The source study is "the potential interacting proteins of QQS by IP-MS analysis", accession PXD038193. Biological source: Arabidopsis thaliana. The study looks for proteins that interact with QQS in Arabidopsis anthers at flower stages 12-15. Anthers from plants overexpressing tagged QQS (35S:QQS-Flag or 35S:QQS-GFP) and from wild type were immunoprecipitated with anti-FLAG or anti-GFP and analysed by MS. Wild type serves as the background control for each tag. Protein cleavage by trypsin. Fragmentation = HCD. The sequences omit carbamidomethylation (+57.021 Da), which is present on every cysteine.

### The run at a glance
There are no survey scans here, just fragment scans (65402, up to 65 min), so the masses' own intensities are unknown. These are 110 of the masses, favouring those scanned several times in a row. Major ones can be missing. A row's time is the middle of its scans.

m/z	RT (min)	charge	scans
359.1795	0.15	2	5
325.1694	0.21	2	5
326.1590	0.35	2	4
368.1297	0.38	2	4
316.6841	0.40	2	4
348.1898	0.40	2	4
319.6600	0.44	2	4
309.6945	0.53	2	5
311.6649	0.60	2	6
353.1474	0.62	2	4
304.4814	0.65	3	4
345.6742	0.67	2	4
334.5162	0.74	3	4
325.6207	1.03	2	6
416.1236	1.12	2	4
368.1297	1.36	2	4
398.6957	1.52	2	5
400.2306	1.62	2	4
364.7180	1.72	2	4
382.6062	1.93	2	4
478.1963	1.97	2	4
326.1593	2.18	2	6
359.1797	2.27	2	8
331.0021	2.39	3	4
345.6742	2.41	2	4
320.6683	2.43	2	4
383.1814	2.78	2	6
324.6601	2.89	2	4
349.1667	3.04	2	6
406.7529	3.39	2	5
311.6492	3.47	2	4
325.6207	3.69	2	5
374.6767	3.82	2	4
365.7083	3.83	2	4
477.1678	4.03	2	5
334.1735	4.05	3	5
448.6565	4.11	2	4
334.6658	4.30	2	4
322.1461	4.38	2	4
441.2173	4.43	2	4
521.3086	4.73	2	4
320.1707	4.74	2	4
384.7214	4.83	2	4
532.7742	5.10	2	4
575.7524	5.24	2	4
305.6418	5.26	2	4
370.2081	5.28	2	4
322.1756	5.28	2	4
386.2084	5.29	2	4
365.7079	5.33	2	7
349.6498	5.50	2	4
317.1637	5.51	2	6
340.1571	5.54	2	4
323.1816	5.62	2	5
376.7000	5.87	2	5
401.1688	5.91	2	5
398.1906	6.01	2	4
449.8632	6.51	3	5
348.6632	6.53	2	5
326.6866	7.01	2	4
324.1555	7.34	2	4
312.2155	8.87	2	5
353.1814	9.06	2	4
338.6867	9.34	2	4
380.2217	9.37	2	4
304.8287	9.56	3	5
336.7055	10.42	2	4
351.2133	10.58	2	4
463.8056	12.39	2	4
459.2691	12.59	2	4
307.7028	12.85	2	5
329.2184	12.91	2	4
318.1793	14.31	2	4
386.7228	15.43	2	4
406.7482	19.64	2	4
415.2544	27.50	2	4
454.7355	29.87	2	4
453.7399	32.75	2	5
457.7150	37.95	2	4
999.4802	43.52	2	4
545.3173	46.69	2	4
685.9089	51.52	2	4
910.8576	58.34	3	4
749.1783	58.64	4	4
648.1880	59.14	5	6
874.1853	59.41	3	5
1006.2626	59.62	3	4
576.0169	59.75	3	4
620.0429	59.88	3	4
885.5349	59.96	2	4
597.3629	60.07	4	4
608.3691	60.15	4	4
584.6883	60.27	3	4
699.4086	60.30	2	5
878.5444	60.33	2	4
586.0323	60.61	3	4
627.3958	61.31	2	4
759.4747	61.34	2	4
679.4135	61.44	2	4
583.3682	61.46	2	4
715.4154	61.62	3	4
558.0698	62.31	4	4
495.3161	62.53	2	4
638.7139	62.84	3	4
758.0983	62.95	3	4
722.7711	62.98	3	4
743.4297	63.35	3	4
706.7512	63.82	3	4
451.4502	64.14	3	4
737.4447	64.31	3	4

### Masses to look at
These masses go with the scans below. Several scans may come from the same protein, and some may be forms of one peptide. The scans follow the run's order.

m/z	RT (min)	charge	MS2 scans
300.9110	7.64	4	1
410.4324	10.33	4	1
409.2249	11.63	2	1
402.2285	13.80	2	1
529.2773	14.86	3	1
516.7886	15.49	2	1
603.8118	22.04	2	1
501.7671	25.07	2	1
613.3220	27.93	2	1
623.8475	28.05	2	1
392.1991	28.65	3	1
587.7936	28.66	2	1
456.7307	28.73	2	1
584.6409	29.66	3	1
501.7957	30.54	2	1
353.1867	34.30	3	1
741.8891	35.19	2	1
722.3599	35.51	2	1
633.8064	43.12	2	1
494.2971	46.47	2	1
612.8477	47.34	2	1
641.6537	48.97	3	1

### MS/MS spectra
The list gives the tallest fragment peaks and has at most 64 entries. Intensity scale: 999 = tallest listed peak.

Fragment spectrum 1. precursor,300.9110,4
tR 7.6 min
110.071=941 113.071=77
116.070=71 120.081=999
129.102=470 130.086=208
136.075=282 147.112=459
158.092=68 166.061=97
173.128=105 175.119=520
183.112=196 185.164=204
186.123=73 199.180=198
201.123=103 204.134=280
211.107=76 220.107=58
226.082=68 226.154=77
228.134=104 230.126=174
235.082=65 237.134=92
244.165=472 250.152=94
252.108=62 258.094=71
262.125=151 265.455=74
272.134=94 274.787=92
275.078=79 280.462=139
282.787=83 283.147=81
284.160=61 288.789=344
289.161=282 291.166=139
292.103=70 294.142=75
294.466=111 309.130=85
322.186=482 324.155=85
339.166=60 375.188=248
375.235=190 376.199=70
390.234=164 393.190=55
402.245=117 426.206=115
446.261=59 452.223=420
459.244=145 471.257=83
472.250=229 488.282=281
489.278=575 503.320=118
Proposed sequence: IVHPNDHVNR
Probability correct: 90%
Next best: n/a
Source protein: Fumarate hydratase 2 (FUM2, Q9FI53)
Annotated peaks: H immonium = 110.071; y_1-NH3 = 158.092; y_1 = 175.119; a_2 = 185.164; y_2-NH3 = 272.134; y_2 = 289.161; y_7²⁺ = 426.206

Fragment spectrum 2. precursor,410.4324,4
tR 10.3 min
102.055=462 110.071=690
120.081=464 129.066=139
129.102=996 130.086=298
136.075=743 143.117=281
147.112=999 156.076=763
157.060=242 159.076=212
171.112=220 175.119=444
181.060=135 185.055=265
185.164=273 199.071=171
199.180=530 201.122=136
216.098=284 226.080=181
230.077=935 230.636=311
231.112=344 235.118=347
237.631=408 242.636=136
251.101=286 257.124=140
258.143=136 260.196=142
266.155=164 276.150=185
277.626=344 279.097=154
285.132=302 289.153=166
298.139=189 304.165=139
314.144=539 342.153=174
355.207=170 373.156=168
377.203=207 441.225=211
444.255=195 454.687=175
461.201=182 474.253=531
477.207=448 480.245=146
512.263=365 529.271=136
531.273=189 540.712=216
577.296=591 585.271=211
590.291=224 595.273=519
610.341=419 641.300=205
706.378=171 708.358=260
Proposed sequence: GVHPPAGDYCSHADR
Probability correct: 90%
Next best: n/a
Source protein: Coatomer subunit beta'-1 (At1g79990, Q9CAA0)
Annotated peaks: H immonium = 110.071; a_2 = 129.102; Y immonium = 136.075; y_1 = 175.119; y_6²⁺ = 373.156; y_7²⁺ = 454.687; y_9²⁺ = 540.712; y_5 = 585.271

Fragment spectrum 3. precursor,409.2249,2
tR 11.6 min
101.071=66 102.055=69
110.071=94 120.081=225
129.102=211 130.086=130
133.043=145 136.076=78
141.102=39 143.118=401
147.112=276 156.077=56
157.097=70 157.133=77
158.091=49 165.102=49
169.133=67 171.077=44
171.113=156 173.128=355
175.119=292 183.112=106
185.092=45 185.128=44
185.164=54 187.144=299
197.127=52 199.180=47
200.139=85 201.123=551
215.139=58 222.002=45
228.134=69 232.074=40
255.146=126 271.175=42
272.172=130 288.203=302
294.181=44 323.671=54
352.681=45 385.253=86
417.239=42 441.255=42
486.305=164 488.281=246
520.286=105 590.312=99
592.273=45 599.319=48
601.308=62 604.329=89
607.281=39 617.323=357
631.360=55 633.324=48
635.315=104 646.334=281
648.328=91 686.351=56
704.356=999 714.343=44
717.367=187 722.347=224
Proposed sequence: VACTLPR via the M+1 peak
Probability correct: 98%
Next best: n/a
Source protein: Fumarate hydratase 2 (FUM2, Q9FI53)
Annotated peaks: C(cam) immonium = 133.043; a_2 = 143.118; y_1-NH3 = 158.091; b_2 = 171.113; y_1 = 175.119; y_2-NH3 = 255.146; y_2 = 272.172; y_5²⁺ = 323.671; y_3 = 385.253; y_4 = 486.305; y_5 = 646.334; y_6 = 717.367

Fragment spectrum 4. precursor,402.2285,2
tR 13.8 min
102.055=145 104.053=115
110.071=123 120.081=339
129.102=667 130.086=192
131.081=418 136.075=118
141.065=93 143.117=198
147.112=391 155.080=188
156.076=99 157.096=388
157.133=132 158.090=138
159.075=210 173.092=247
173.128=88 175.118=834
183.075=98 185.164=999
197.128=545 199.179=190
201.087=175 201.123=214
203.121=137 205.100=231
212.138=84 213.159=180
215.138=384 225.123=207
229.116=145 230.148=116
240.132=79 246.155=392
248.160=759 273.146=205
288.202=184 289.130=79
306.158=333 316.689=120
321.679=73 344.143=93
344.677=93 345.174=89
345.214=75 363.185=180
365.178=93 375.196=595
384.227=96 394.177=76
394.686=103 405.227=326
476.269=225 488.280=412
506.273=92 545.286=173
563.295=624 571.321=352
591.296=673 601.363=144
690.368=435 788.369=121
Proposed sequence: IVDLDTK
Probability correct: 99%
Next best: n/a
Source protein: Small ribosomal subunit protein eS19x (RPS19C, Q9FNP8)
Annotated peaks: y_1-H2O = 129.102; y_1-NH3 = 130.086; y_1 = 147.112; a_2 = 185.164; b_2 = 213.159; y_2-H2O = 230.148; y_2 = 248.160; int. DLD = 344.143; y_3-H2O = 345.174; y_3 = 363.185; y_4 = 476.269; y_5 = 591.296; y_6 = 690.368

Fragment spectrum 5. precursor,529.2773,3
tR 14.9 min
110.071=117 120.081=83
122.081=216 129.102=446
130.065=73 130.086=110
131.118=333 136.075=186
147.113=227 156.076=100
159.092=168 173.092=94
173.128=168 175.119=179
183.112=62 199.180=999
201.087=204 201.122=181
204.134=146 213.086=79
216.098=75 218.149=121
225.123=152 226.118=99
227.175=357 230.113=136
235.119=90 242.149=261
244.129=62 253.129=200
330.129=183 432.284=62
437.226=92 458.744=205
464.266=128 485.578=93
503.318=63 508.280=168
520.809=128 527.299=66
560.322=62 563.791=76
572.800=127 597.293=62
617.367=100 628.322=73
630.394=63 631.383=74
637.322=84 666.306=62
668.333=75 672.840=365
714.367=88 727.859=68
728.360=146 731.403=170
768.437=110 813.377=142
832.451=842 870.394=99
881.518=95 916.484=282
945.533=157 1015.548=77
Proposed sequence: LQAEEVGGGDKEVVR
Probability correct: 99%
Next best: n/a
Source protein: Magnesium protoporphyrin IX methyltransferase, chloroplastic (CHLM, Q9SW18)
Annotated peaks: y_1 = 175.119; b_2-NH3 = 225.123; b_2 = 242.149; int. AEE = 330.129; y_9²⁺ = 458.744; y_10²⁺ = 508.280; y_11-H2O²⁺ = 563.791; y_11²⁺ = 572.800; y_12-H2O²⁺ = 628.322; y_5 = 630.394; y_12²⁺ = 637.322; y_13²⁺ = 672.840; y_14-H2O²⁺ = 727.859; y_14-NH3²⁺ = 728.360; y_9 = 916.484; y_10 = 1015.548

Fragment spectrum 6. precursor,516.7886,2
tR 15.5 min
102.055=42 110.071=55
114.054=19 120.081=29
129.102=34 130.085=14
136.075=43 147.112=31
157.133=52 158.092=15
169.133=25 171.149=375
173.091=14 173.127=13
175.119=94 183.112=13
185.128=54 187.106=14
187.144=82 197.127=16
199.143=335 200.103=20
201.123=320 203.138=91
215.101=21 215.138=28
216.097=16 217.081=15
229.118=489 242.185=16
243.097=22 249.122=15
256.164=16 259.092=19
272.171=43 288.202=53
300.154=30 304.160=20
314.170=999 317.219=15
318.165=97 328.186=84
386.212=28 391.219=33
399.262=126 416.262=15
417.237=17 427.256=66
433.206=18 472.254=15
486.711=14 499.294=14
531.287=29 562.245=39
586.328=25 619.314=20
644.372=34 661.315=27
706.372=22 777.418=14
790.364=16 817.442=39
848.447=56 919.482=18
Proposed sequence: IAAATEITSR
Probability correct: 65%
Next best: n/a
Source protein: Fumarate hydratase 2 (FUM2, Q9FI53), if the peptide is right
Annotated peaks: E immonium = 102.055; a_2 = 157.133; y_1-NH3 = 158.092; y_1 = 175.119; b_2 = 185.128; b_3 = 256.164; y_6 = 706.372; y_8 = 848.447; y_9 = 919.482

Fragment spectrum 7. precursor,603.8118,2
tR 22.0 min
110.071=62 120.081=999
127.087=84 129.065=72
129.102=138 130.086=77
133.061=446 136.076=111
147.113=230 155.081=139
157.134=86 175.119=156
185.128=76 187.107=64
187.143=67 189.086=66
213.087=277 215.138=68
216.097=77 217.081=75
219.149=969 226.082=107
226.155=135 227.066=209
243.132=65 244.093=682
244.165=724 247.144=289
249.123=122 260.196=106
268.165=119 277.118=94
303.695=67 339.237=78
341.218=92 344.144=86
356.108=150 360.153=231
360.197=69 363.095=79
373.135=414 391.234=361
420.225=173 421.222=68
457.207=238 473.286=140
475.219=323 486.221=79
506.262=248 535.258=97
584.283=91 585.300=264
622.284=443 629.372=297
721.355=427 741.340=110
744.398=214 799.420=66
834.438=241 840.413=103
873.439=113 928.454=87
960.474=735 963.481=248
Proposed sequence: FVSEDGVINAR
Probability correct: 99%
Next best: n/a
Source protein: Glucose-methanol-choline oxidoreductase N-terminal domain-containing protein (At1g12570, A0A178W4G2)
Annotated peaks: F immonium = 120.081; y_1 = 175.119; a_2 = 219.149; b_2 = 247.144; y_3 = 360.197; y_4 = 473.286; y_6 = 629.372; y_7 = 744.398; y_8 = 873.439; y_9 = 960.474
Apparently also in the isolation window: DQELVSDCLK/2 at m/z 603.79, with y_1 = 147.113; b_2 = 244.093; y_2 = 260.196; b_3 = 373.135; y_3 = 420.225; b_4 = 486.221; y_5 = 622.284; y_6 = 721.355; y_7 = 834.438; y_8 = 963.481

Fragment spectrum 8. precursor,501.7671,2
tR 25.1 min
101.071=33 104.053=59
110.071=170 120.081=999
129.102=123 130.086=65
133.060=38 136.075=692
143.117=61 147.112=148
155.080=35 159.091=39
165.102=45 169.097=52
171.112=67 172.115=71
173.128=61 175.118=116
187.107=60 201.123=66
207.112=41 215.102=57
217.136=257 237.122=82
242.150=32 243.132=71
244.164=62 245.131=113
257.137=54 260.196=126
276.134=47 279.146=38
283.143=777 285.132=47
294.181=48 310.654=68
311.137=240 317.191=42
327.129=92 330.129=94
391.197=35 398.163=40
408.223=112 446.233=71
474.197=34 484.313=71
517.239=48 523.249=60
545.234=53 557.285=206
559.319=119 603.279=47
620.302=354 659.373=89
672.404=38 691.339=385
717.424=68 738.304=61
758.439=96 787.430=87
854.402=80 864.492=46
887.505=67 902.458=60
Proposed sequence: VDDLLEAAR via the M+1 peak
Probability correct: 90%
Next best: n/a
Source protein: Uncharacterized protein At5g12320 (At5g12320, Q94CL0)
Annotated peaks: y_1 = 175.118; a_2 = 187.107; b_2 = 215.102; y_3 = 317.191; b_3 = 330.129; y_4 = 446.233; y_5 = 559.319; y_6 = 672.404; y_7 = 787.430; y_8 = 902.458

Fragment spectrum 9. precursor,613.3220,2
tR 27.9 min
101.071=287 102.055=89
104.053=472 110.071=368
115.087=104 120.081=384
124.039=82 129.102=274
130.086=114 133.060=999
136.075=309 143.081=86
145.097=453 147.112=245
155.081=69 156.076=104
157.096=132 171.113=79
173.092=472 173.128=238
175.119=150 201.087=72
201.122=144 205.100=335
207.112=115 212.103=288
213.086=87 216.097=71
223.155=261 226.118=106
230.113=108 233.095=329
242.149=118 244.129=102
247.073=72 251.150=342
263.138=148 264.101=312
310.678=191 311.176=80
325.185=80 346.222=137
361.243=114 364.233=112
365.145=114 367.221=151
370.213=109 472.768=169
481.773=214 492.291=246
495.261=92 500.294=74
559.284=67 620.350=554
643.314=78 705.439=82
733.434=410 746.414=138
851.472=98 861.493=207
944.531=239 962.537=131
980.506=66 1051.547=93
Proposed sequence: HILQQLQTMN
Probability correct: 99%
Next best: n/a
Source protein: Small ribosomal subunit protein eS19x (RPS19C, Q9FNP8)
Annotated peaks: Q immonium = 101.071; M immonium = 104.053; H immonium = 110.071; y_1 = 133.060; int. TM-CO = 205.100; int. QT-H2O = 212.103; a_2 = 223.155; int. QT = 230.113; int. TM = 233.095; int. LQ = 242.149; y_2-NH3 = 247.073; b_2 = 251.150; y_2 = 264.101; b_5²⁺ = 310.678; b_3-H2O = 346.222; b_3 = 364.233; y_3 = 365.145; b_6²⁺ = 367.221; b_8-H2O²⁺ = 472.768; b_8²⁺ = 481.773; b_4 = 492.291; b_5 = 620.350; a_6 = 705.439; b_6 = 733.434; b_7 = 861.493; b_8-H2O = 944.531; b_8 = 962.537

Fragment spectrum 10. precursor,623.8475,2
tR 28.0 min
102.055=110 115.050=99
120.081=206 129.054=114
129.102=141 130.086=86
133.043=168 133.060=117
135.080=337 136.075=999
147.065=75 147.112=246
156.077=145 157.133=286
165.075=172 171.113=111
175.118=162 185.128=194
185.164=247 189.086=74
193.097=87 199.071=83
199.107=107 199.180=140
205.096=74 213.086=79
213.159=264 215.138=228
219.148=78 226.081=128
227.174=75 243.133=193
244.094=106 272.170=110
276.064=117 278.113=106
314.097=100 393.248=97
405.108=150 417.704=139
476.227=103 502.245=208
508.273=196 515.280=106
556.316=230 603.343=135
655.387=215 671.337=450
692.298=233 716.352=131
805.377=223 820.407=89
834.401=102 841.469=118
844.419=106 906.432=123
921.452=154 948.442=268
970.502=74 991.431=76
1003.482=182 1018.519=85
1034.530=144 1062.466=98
Proposed sequence: VLITSATLDGEK
Probability correct: 90%
Next best: n/a
Source protein: Probable pre-mRNA-splicing factor ATP-dependent RNA helicase DEAH4 (At1g27900, Q93Y16)
Annotated peaks: E immonium = 102.055; y_1-H2O = 129.102; y_1-NH3 = 130.086; y_1 = 147.112; a_2 = 185.164; b_2 = 213.159; y_7-NH3 = 716.352; y_8 = 820.407; y_9 = 921.452; y_10 = 1034.530

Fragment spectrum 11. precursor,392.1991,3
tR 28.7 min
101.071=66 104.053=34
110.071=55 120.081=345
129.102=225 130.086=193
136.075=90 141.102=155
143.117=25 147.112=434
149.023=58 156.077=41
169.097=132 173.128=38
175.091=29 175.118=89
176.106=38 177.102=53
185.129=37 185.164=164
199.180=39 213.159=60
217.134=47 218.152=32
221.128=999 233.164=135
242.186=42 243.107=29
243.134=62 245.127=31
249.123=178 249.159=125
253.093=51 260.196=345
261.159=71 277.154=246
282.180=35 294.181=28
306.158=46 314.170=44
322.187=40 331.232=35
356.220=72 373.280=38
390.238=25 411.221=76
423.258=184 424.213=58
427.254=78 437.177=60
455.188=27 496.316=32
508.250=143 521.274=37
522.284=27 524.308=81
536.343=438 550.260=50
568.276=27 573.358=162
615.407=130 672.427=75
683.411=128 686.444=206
Proposed sequence: DHTTLVDAFR
Probability correct: 90%
Next best: n/a
Source protein: Coatomer subunit beta'-1 (At1g79990, Q9CAA0)
Annotated peaks: H immonium = 110.071; F immonium = 120.081; y_1 = 175.118; b_2 = 253.093; y_2 = 322.187; b_4-H2O = 437.177; b_4 = 455.188; y_4 = 508.250; y_9-H2O²⁺ = 521.274; b_5-H2O = 550.260; b_5 = 568.276

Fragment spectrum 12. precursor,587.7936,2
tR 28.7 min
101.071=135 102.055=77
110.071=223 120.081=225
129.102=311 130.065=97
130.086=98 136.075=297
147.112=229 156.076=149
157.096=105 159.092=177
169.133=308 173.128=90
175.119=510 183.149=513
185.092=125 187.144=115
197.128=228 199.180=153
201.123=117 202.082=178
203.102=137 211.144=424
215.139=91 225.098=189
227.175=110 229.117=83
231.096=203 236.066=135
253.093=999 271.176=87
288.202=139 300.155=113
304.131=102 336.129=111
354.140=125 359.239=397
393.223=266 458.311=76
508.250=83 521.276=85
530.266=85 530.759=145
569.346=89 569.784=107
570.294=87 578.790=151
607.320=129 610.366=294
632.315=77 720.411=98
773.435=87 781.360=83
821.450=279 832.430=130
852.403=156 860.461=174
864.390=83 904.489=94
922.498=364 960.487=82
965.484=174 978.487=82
Same neutral mass as scan 11, in a different charge state and at about the same time. Recurring here: that scan's b_2, y_1 and y_4.
Proposed sequence: DHTTLVDAFR
Probability correct: 99%
Next best: n/a
Source protein: Coatomer subunit beta'-1 (At1g79990, Q9CAA0)
Annotated peaks: H immonium = 110.071; F immonium = 120.081; y_1 = 175.119; a_2 = 225.098; b_2 = 253.093; b_3-H2O = 336.129; b_3 = 354.140; y_3 = 393.223; y_4 = 508.250; y_9-H2O²⁺ = 521.276; precursor-H2O²⁺ = 578.790; y_5 = 607.320; y_7 = 821.450; y_8-H2O = 904.489; y_8 = 922.498

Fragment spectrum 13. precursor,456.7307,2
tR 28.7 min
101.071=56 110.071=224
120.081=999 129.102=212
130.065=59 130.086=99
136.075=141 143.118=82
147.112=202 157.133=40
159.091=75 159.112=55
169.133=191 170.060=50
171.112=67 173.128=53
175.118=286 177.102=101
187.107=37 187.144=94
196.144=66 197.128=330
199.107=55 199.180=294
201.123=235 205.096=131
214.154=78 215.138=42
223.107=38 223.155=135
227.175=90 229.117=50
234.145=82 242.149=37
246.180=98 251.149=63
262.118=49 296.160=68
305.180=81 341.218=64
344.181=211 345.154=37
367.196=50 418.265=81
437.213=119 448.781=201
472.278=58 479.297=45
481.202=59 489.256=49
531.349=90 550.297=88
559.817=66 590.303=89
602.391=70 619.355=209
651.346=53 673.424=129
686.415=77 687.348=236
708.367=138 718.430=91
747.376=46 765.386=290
Proposed sequence: FGGTIFDR
Probability correct: 99%
Next best: n/a
Source protein: Glucose-methanol-choline oxidoreductase N-terminal domain-containing protein (At1g12570, A0A178W4G2)
Annotated peaks: F immonium = 120.081; y_1 = 175.118; a_2 = 177.102; b_2 = 205.096; b_3 = 262.118; b_4-H2O = 345.154; y_3 = 437.213; y_4 = 550.297; y_5 = 651.346; y_6 = 708.367; y_7-H2O = 747.376; y_7 = 765.386

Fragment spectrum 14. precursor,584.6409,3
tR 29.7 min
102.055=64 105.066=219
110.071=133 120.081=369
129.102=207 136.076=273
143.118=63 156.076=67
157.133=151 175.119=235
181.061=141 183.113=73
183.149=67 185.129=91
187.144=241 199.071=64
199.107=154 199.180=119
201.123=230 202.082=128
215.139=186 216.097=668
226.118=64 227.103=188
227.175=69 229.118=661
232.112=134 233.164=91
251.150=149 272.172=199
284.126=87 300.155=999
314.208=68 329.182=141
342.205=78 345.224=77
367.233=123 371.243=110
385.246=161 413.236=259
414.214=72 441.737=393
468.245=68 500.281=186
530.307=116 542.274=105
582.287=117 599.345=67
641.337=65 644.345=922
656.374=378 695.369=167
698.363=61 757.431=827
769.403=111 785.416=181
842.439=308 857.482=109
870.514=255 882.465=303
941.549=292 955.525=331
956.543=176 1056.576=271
Proposed sequence: LHYQVGATPEGVEVPR
Probability correct: 99%
Next best: n/a
Source protein: 2-oxoglutarate (2OG) and Fe(II)-dependent oxygenase superfamily protein (C24_LOCUS24868, A0A5S9YC64)
Annotated peaks: E immonium = 102.055; H immonium = 110.071; Y immonium = 136.076; y_1 = 175.119; b_2 = 251.150; y_2 = 272.172; int. PEG = 284.126; int. VGAT = 329.182; y_3 = 371.243; b_3 = 414.214; y_8²⁺ = 441.737; y_4 = 500.281; b_4 = 542.274; y_5 = 599.345; b_5 = 641.337; y_6 = 656.374; b_6 = 698.363; b_7 = 769.403; y_7 = 785.416; y_8 = 882.465

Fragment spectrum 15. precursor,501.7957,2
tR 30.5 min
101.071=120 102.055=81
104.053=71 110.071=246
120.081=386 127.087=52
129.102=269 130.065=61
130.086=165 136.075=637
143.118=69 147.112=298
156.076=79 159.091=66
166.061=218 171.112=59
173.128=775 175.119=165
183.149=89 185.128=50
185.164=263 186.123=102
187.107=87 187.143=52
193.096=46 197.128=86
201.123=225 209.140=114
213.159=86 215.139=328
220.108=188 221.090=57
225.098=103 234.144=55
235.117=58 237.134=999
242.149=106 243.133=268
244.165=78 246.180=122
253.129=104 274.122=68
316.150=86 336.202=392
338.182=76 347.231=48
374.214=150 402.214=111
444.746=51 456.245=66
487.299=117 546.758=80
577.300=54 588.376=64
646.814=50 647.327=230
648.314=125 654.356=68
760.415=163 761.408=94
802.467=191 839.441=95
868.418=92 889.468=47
Proposed sequence: SLDVIQISK
Probability correct: 99%
Next best: n/a
Source protein: Probable pre-mRNA-splicing factor ATP-dependent RNA helicase DEAH4 (At1g27900, Q93Y16)
Annotated peaks: Q immonium = 101.071; y_1-H2O = 129.102; y_1-NH3 = 130.086; y_1 = 147.112; a_2 = 173.128; b_2 = 201.123; y_2 = 234.144; b_3 = 316.150; y_3 = 347.231; int. DVIQ = 456.245; y_5 = 588.376; y_7 = 802.467; b_8-NH3 = 839.441

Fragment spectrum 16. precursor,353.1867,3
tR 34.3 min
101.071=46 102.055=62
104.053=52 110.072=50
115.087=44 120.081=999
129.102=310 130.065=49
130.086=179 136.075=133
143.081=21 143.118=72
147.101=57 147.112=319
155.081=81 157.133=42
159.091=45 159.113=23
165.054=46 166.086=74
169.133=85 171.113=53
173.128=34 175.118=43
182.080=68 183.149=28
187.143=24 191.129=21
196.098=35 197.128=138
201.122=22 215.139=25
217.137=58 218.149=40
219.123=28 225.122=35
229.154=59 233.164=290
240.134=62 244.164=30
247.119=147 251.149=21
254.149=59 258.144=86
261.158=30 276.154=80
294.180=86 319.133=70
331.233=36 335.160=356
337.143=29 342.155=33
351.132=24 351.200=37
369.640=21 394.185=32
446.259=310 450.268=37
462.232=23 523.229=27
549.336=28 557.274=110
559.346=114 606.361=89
Proposed sequence: AGHQQELFK
Probability correct: 25%
Next best: KEDEPQLAK, 5%
The fragments do not clearly separate these candidates.
Source protein: hypothetical protein (AT9943_LOCUS21971, A0A7G2FM10), if the peptide is right
Annotated peaks, taking the likeliest candidate: a_2 = 101.071; E immonium = 102.055; H immonium = 110.072; F immonium = 120.081; y_1-H2O = 129.102; y_1-NH3 = 130.086; y_1 = 147.112; y_2 = 294.180; b_4 = 394.185; int. HQQE = 523.229

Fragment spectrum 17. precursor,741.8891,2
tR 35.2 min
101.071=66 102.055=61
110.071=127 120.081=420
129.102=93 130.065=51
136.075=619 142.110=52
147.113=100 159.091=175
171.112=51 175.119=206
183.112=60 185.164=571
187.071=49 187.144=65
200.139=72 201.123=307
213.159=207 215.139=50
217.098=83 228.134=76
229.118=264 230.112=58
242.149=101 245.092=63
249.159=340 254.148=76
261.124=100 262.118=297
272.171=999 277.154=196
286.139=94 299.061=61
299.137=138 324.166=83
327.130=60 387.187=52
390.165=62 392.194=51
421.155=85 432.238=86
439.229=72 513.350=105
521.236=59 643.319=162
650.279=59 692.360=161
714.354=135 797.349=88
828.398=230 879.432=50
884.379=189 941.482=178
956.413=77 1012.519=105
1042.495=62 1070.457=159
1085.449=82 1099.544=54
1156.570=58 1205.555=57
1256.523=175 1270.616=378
Proposed sequence: VLGGGSALNAGFYTR
Probability correct: 99%
Next best: n/a
Source protein: Glucose-methanol-choline oxidoreductase N-terminal domain-containing protein (At1g12570, A0A178W4G2)
Annotated peaks: F immonium = 120.081; Y immonium = 136.075; y_1 = 175.119; a_2 = 185.164; b_2 = 213.159; int. LGG = 228.134; y_3 = 439.229; y_5 = 643.319; y_6 = 714.354; y_7 = 828.398; y_8 = 941.482; y_9 = 1012.519; y_10 = 1099.544; y_11 = 1156.570; y_13 = 1270.616
Apparently also in the isolation window: VEGEWSFEENMK/2 at m/z 742.82, with y_1 = 147.113; b_2 = 229.118; b_3 = 286.139; y_3 = 392.194; y_4 = 521.236; y_5 = 650.279; y_6 = 797.349; y_7 = 884.379; y_8 = 1070.457; y_10 = 1256.523

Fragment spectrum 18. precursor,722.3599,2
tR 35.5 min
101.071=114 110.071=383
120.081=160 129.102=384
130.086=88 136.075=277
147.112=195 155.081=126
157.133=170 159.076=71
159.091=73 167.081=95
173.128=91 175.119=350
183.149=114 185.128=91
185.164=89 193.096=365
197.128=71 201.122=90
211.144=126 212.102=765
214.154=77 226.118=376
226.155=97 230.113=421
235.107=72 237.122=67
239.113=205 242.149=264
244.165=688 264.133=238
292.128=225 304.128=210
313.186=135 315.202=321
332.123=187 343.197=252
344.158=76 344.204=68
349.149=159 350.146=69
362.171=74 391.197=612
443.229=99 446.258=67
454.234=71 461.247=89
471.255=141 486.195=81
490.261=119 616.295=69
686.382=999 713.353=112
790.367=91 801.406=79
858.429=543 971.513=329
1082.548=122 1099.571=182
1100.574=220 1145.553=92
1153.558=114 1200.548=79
Proposed sequence: HTAADLLEYADPK
Probability correct: 90%
Next best: n/a
Source protein: Glucose-methanol-choline oxidoreductase N-terminal domain-containing protein (At1g12570, A0A178W4G2)
Annotated peaks: H immonium = 110.071; y_1-H2O = 129.102; y_1-NH3 = 130.086; Y immonium = 136.075; y_1 = 147.112; y_2-H2O = 226.155; b_2 = 239.113; y_2 = 244.165; precursor-H2O²⁺ = 713.353; b_11 = 1200.548

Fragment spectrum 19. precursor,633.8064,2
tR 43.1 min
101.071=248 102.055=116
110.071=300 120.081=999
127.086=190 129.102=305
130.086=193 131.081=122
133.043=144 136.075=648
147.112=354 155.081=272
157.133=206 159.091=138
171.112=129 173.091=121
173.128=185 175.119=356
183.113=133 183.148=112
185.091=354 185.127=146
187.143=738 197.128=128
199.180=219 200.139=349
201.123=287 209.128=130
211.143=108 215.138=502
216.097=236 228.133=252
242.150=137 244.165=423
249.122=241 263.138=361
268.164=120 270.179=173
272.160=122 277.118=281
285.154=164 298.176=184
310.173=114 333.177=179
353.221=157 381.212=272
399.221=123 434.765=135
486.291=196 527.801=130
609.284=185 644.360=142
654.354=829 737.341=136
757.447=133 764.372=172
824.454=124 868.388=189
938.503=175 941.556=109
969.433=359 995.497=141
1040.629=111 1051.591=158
Proposed sequence: (ac)-AALTMQFEGEK
Probability correct: 99%
Next best: n/a
Source protein: Fumarate hydratase 2 (FUM2, Q9FI53)
Annotated peaks: Q immonium = 101.071; E immonium = 102.055; F immonium = 120.081; y_1-H2O = 129.102; y_1-NH3 = 130.086; y_1 = 147.112; b_2 = 185.091; a_3 = 270.179; b_3 = 298.176; y_3 = 333.177; b_4-H2O = 381.212; b_4 = 399.221; y_5 = 609.284; y_6 = 737.341; y_7 = 868.388; y_8 = 969.433

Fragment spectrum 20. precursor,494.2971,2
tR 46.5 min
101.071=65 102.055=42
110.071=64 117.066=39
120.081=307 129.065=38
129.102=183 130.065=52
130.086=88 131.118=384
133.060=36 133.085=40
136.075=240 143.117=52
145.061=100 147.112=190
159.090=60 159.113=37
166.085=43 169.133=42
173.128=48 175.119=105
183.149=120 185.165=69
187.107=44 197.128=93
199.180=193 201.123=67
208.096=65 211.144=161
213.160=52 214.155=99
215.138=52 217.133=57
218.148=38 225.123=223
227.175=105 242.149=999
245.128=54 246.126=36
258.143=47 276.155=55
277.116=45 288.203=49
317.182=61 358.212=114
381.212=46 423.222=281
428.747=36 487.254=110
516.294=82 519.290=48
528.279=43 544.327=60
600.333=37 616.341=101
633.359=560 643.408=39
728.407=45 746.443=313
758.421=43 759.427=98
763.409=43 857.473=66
Proposed sequence: LQIPIFEK
Probability correct: 98%
Next best: n/a
Source protein: AT4g30600/F17I23_60 (At4g30600, Q9M0A0)
Annotated peaks: Q immonium = 101.071; E immonium = 102.055; F immonium = 120.081; y_1-H2O = 129.102; y_1-NH3 = 130.086; y_1 = 147.112; int. IP-CO = 183.149; int. IP = 211.144; a_2 = 214.155; b_2-NH3 = 225.123; b_2 = 242.149; y_2-H2O = 258.143; y_2 = 276.155; int. FE = 277.116; y_5²⁺ = 317.182; int. PIF = 358.212; y_3 = 423.222; y_7-H2O²⁺ = 428.747; int. PIFE = 487.254; y_5 = 633.359; y_6 = 746.443; y_7-NH3 = 857.473

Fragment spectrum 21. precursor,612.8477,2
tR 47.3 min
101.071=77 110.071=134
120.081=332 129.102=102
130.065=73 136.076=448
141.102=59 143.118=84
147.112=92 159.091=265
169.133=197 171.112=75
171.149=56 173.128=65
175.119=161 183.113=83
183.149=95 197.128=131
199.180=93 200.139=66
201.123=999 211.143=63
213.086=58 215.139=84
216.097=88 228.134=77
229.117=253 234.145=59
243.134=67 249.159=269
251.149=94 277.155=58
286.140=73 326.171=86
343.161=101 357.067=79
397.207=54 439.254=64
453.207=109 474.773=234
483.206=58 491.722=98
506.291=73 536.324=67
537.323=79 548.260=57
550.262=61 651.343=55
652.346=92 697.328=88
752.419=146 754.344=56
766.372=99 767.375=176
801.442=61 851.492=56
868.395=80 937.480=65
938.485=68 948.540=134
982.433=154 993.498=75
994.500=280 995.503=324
Proposed sequence: LYPVEILYSK
Probability correct: 99%
Next best: n/a
Source protein: Probable pre-mRNA-splicing factor ATP-dependent RNA helicase DEAH4 (At1g27900, Q93Y16)
Annotated peaks: y_1-H2O = 129.102; Y immonium = 136.076; y_1 = 147.112; y_2 = 234.145; a_2 = 249.159; b_2 = 277.155; y_3 = 397.207; y_8²⁺ = 474.773; y_6 = 752.419; y_7 = 851.492; y_8 = 948.540
Apparently also in the isolation window: DLGGLDDTIFR/2 at m/z 611.31, with y_1 = 175.119; b_2 = 229.117; b_3 = 286.140; b_4 = 343.161; y_5 = 651.343; y_6 = 766.372; y_9 = 993.498

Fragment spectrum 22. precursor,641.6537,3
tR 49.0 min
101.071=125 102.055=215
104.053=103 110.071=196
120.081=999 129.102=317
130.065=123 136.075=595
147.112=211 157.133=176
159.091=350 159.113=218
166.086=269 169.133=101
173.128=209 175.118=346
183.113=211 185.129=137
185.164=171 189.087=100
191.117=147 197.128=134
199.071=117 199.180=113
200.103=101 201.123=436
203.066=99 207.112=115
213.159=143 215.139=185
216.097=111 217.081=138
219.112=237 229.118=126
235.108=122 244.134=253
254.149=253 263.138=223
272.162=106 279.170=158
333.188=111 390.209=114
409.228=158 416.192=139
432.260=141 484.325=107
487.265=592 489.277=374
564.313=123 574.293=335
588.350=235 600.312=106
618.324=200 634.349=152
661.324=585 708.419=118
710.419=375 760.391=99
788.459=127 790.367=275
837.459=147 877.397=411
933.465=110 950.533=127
Proposed sequence: LSAFGAALSDLSESSPSQR
Probability correct: 99%
Next best: n/a
Source protein: Glucose-methanol-choline oxidoreductase N-terminal domain-containing protein (At1g12570, A0A178W4G2)
Annotated peaks: Q immonium = 101.071; E immonium = 102.055; F immonium = 120.081; int. AL-CO = 157.133; a_2 = 173.128; y_1 = 175.118; b_2-H2O = 183.113; int. AL = 185.129; int. SE-CO = 189.087; int. AF-CO = 191.117; int. SE-H2O = 199.071; int. GAA = 200.103; b_2 = 201.123; int. SD = 203.066; int. SQ = 216.097; int. SE = 217.081; int. AF = 219.112; int. DL = 229.118; y_4²⁺ = 244.134; b_3-H2O = 254.149; b_3 = 272.162; y_3 = 390.209; y_4 = 487.265; y_5 = 574.293; b_7-H2O = 600.312; b_7 = 618.324; y_6 = 661.324; y_7 = 790.367; y_8 = 877.397; b_10 = 933.465

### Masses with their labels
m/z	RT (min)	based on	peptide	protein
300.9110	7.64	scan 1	IVHPNDHVNR	FUM2
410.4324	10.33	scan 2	GVHPPAGDYCSHADR	At1g79990
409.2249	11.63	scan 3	VACTLPR via the M+1 peak	FUM2
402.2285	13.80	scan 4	IVDLDTK	RPS19C
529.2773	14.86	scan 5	LQAEEVGGGDKEVVR	CHLM
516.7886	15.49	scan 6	IAAATEITSR (uncertain)	FUM2, if the peptide is right
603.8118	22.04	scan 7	FVSEDGVINAR	Glucose-methanol-choline oxidoreductase N-terminal domain-containing protein (A0A178W4G2)
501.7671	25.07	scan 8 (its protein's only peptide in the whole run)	VDDLLEAAR via the M+1 peak	Uncharacterized protein At5g12320 (Q94CL0) (rests on one peptide)
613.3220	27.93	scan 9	HILQQLQTMN	RPS19C
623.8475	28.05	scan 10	VLITSATLDGEK	At1g27900
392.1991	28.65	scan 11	DHTTLVDAFR	At1g79990
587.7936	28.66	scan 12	DHTTLVDAFR	At1g79990
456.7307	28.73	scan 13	FGGTIFDR	Glucose-methanol-choline oxidoreductase N-terminal domain-containing protein (A0A178W4G2)
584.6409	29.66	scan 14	LHYQVGATPEGVEVPR	2-oxoglutarate (2OG) and Fe(II)-dependent oxygenase superfamily protein (A0A5S9YC64)
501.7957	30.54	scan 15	SLDVIQISK	At1g27900
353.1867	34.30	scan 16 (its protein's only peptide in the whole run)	AGHQQELFK (only a guess)	hypothetical protein (A0A7G2FM10), if the peptide is right (rests on one peptide)
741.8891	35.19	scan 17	VLGGGSALNAGFYTR	Glucose-methanol-choline oxidoreductase N-terminal domain-containing protein (A0A178W4G2)
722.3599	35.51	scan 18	HTAADLLEYADPK	Glucose-methanol-choline oxidoreductase N-terminal domain-containing protein (A0A178W4G2)
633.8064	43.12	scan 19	(ac)-AALTMQFEGEK	FUM2
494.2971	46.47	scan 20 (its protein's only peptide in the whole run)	LQIPIFEK	AT4g30600/F17I23_60 (Q9M0A0) (rests on one peptide)
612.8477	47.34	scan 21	LYPVEILYSK	At1g27900
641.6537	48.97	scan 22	LSAFGAALSDLSESSPSQR	Glucose-methanol-choline oxidoreductase N-terminal domain-containing protein (A0A178W4G2)

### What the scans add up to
- Scans 1, 3 and 19: 3 peptides of Fumarate hydratase 2 (FUM2, Q9FI53). These scans cover residues 2-12, 162-171 and 250-256 of its 499 residues. Scan 6 may belong here too.
- Scans 2, 11 and 12: 2 peptides of Coatomer subunit beta'-1 (At1g79990, Q9CAA0). These scans cover residues 816-840 of its 920 residues.
- Scans 4 and 9: 2 peptides of Small ribosomal subunit protein eS19x (RPS19C, Q9FNP8). These scans cover residues 103-119 of its 143 residues.
- Scans 7, 13, 17, 18 and 22: 5 peptides of Glucose-methanol-choline oxidoreductase N-terminal domain-containing protein (At1g12570, A0A178W4G2). These scans cover residues 88-117, 120-134, 199-206 and 211-223 of its 572 residues.
- Scans 10, 15 and 21: 3 peptides of Probable pre-mRNA-splicing factor ATP-dependent RNA helicase DEAH4 (At1g27900, Q93Y16). These scans cover residues 153-164, 181-190 and 314-322 of its 700 residues.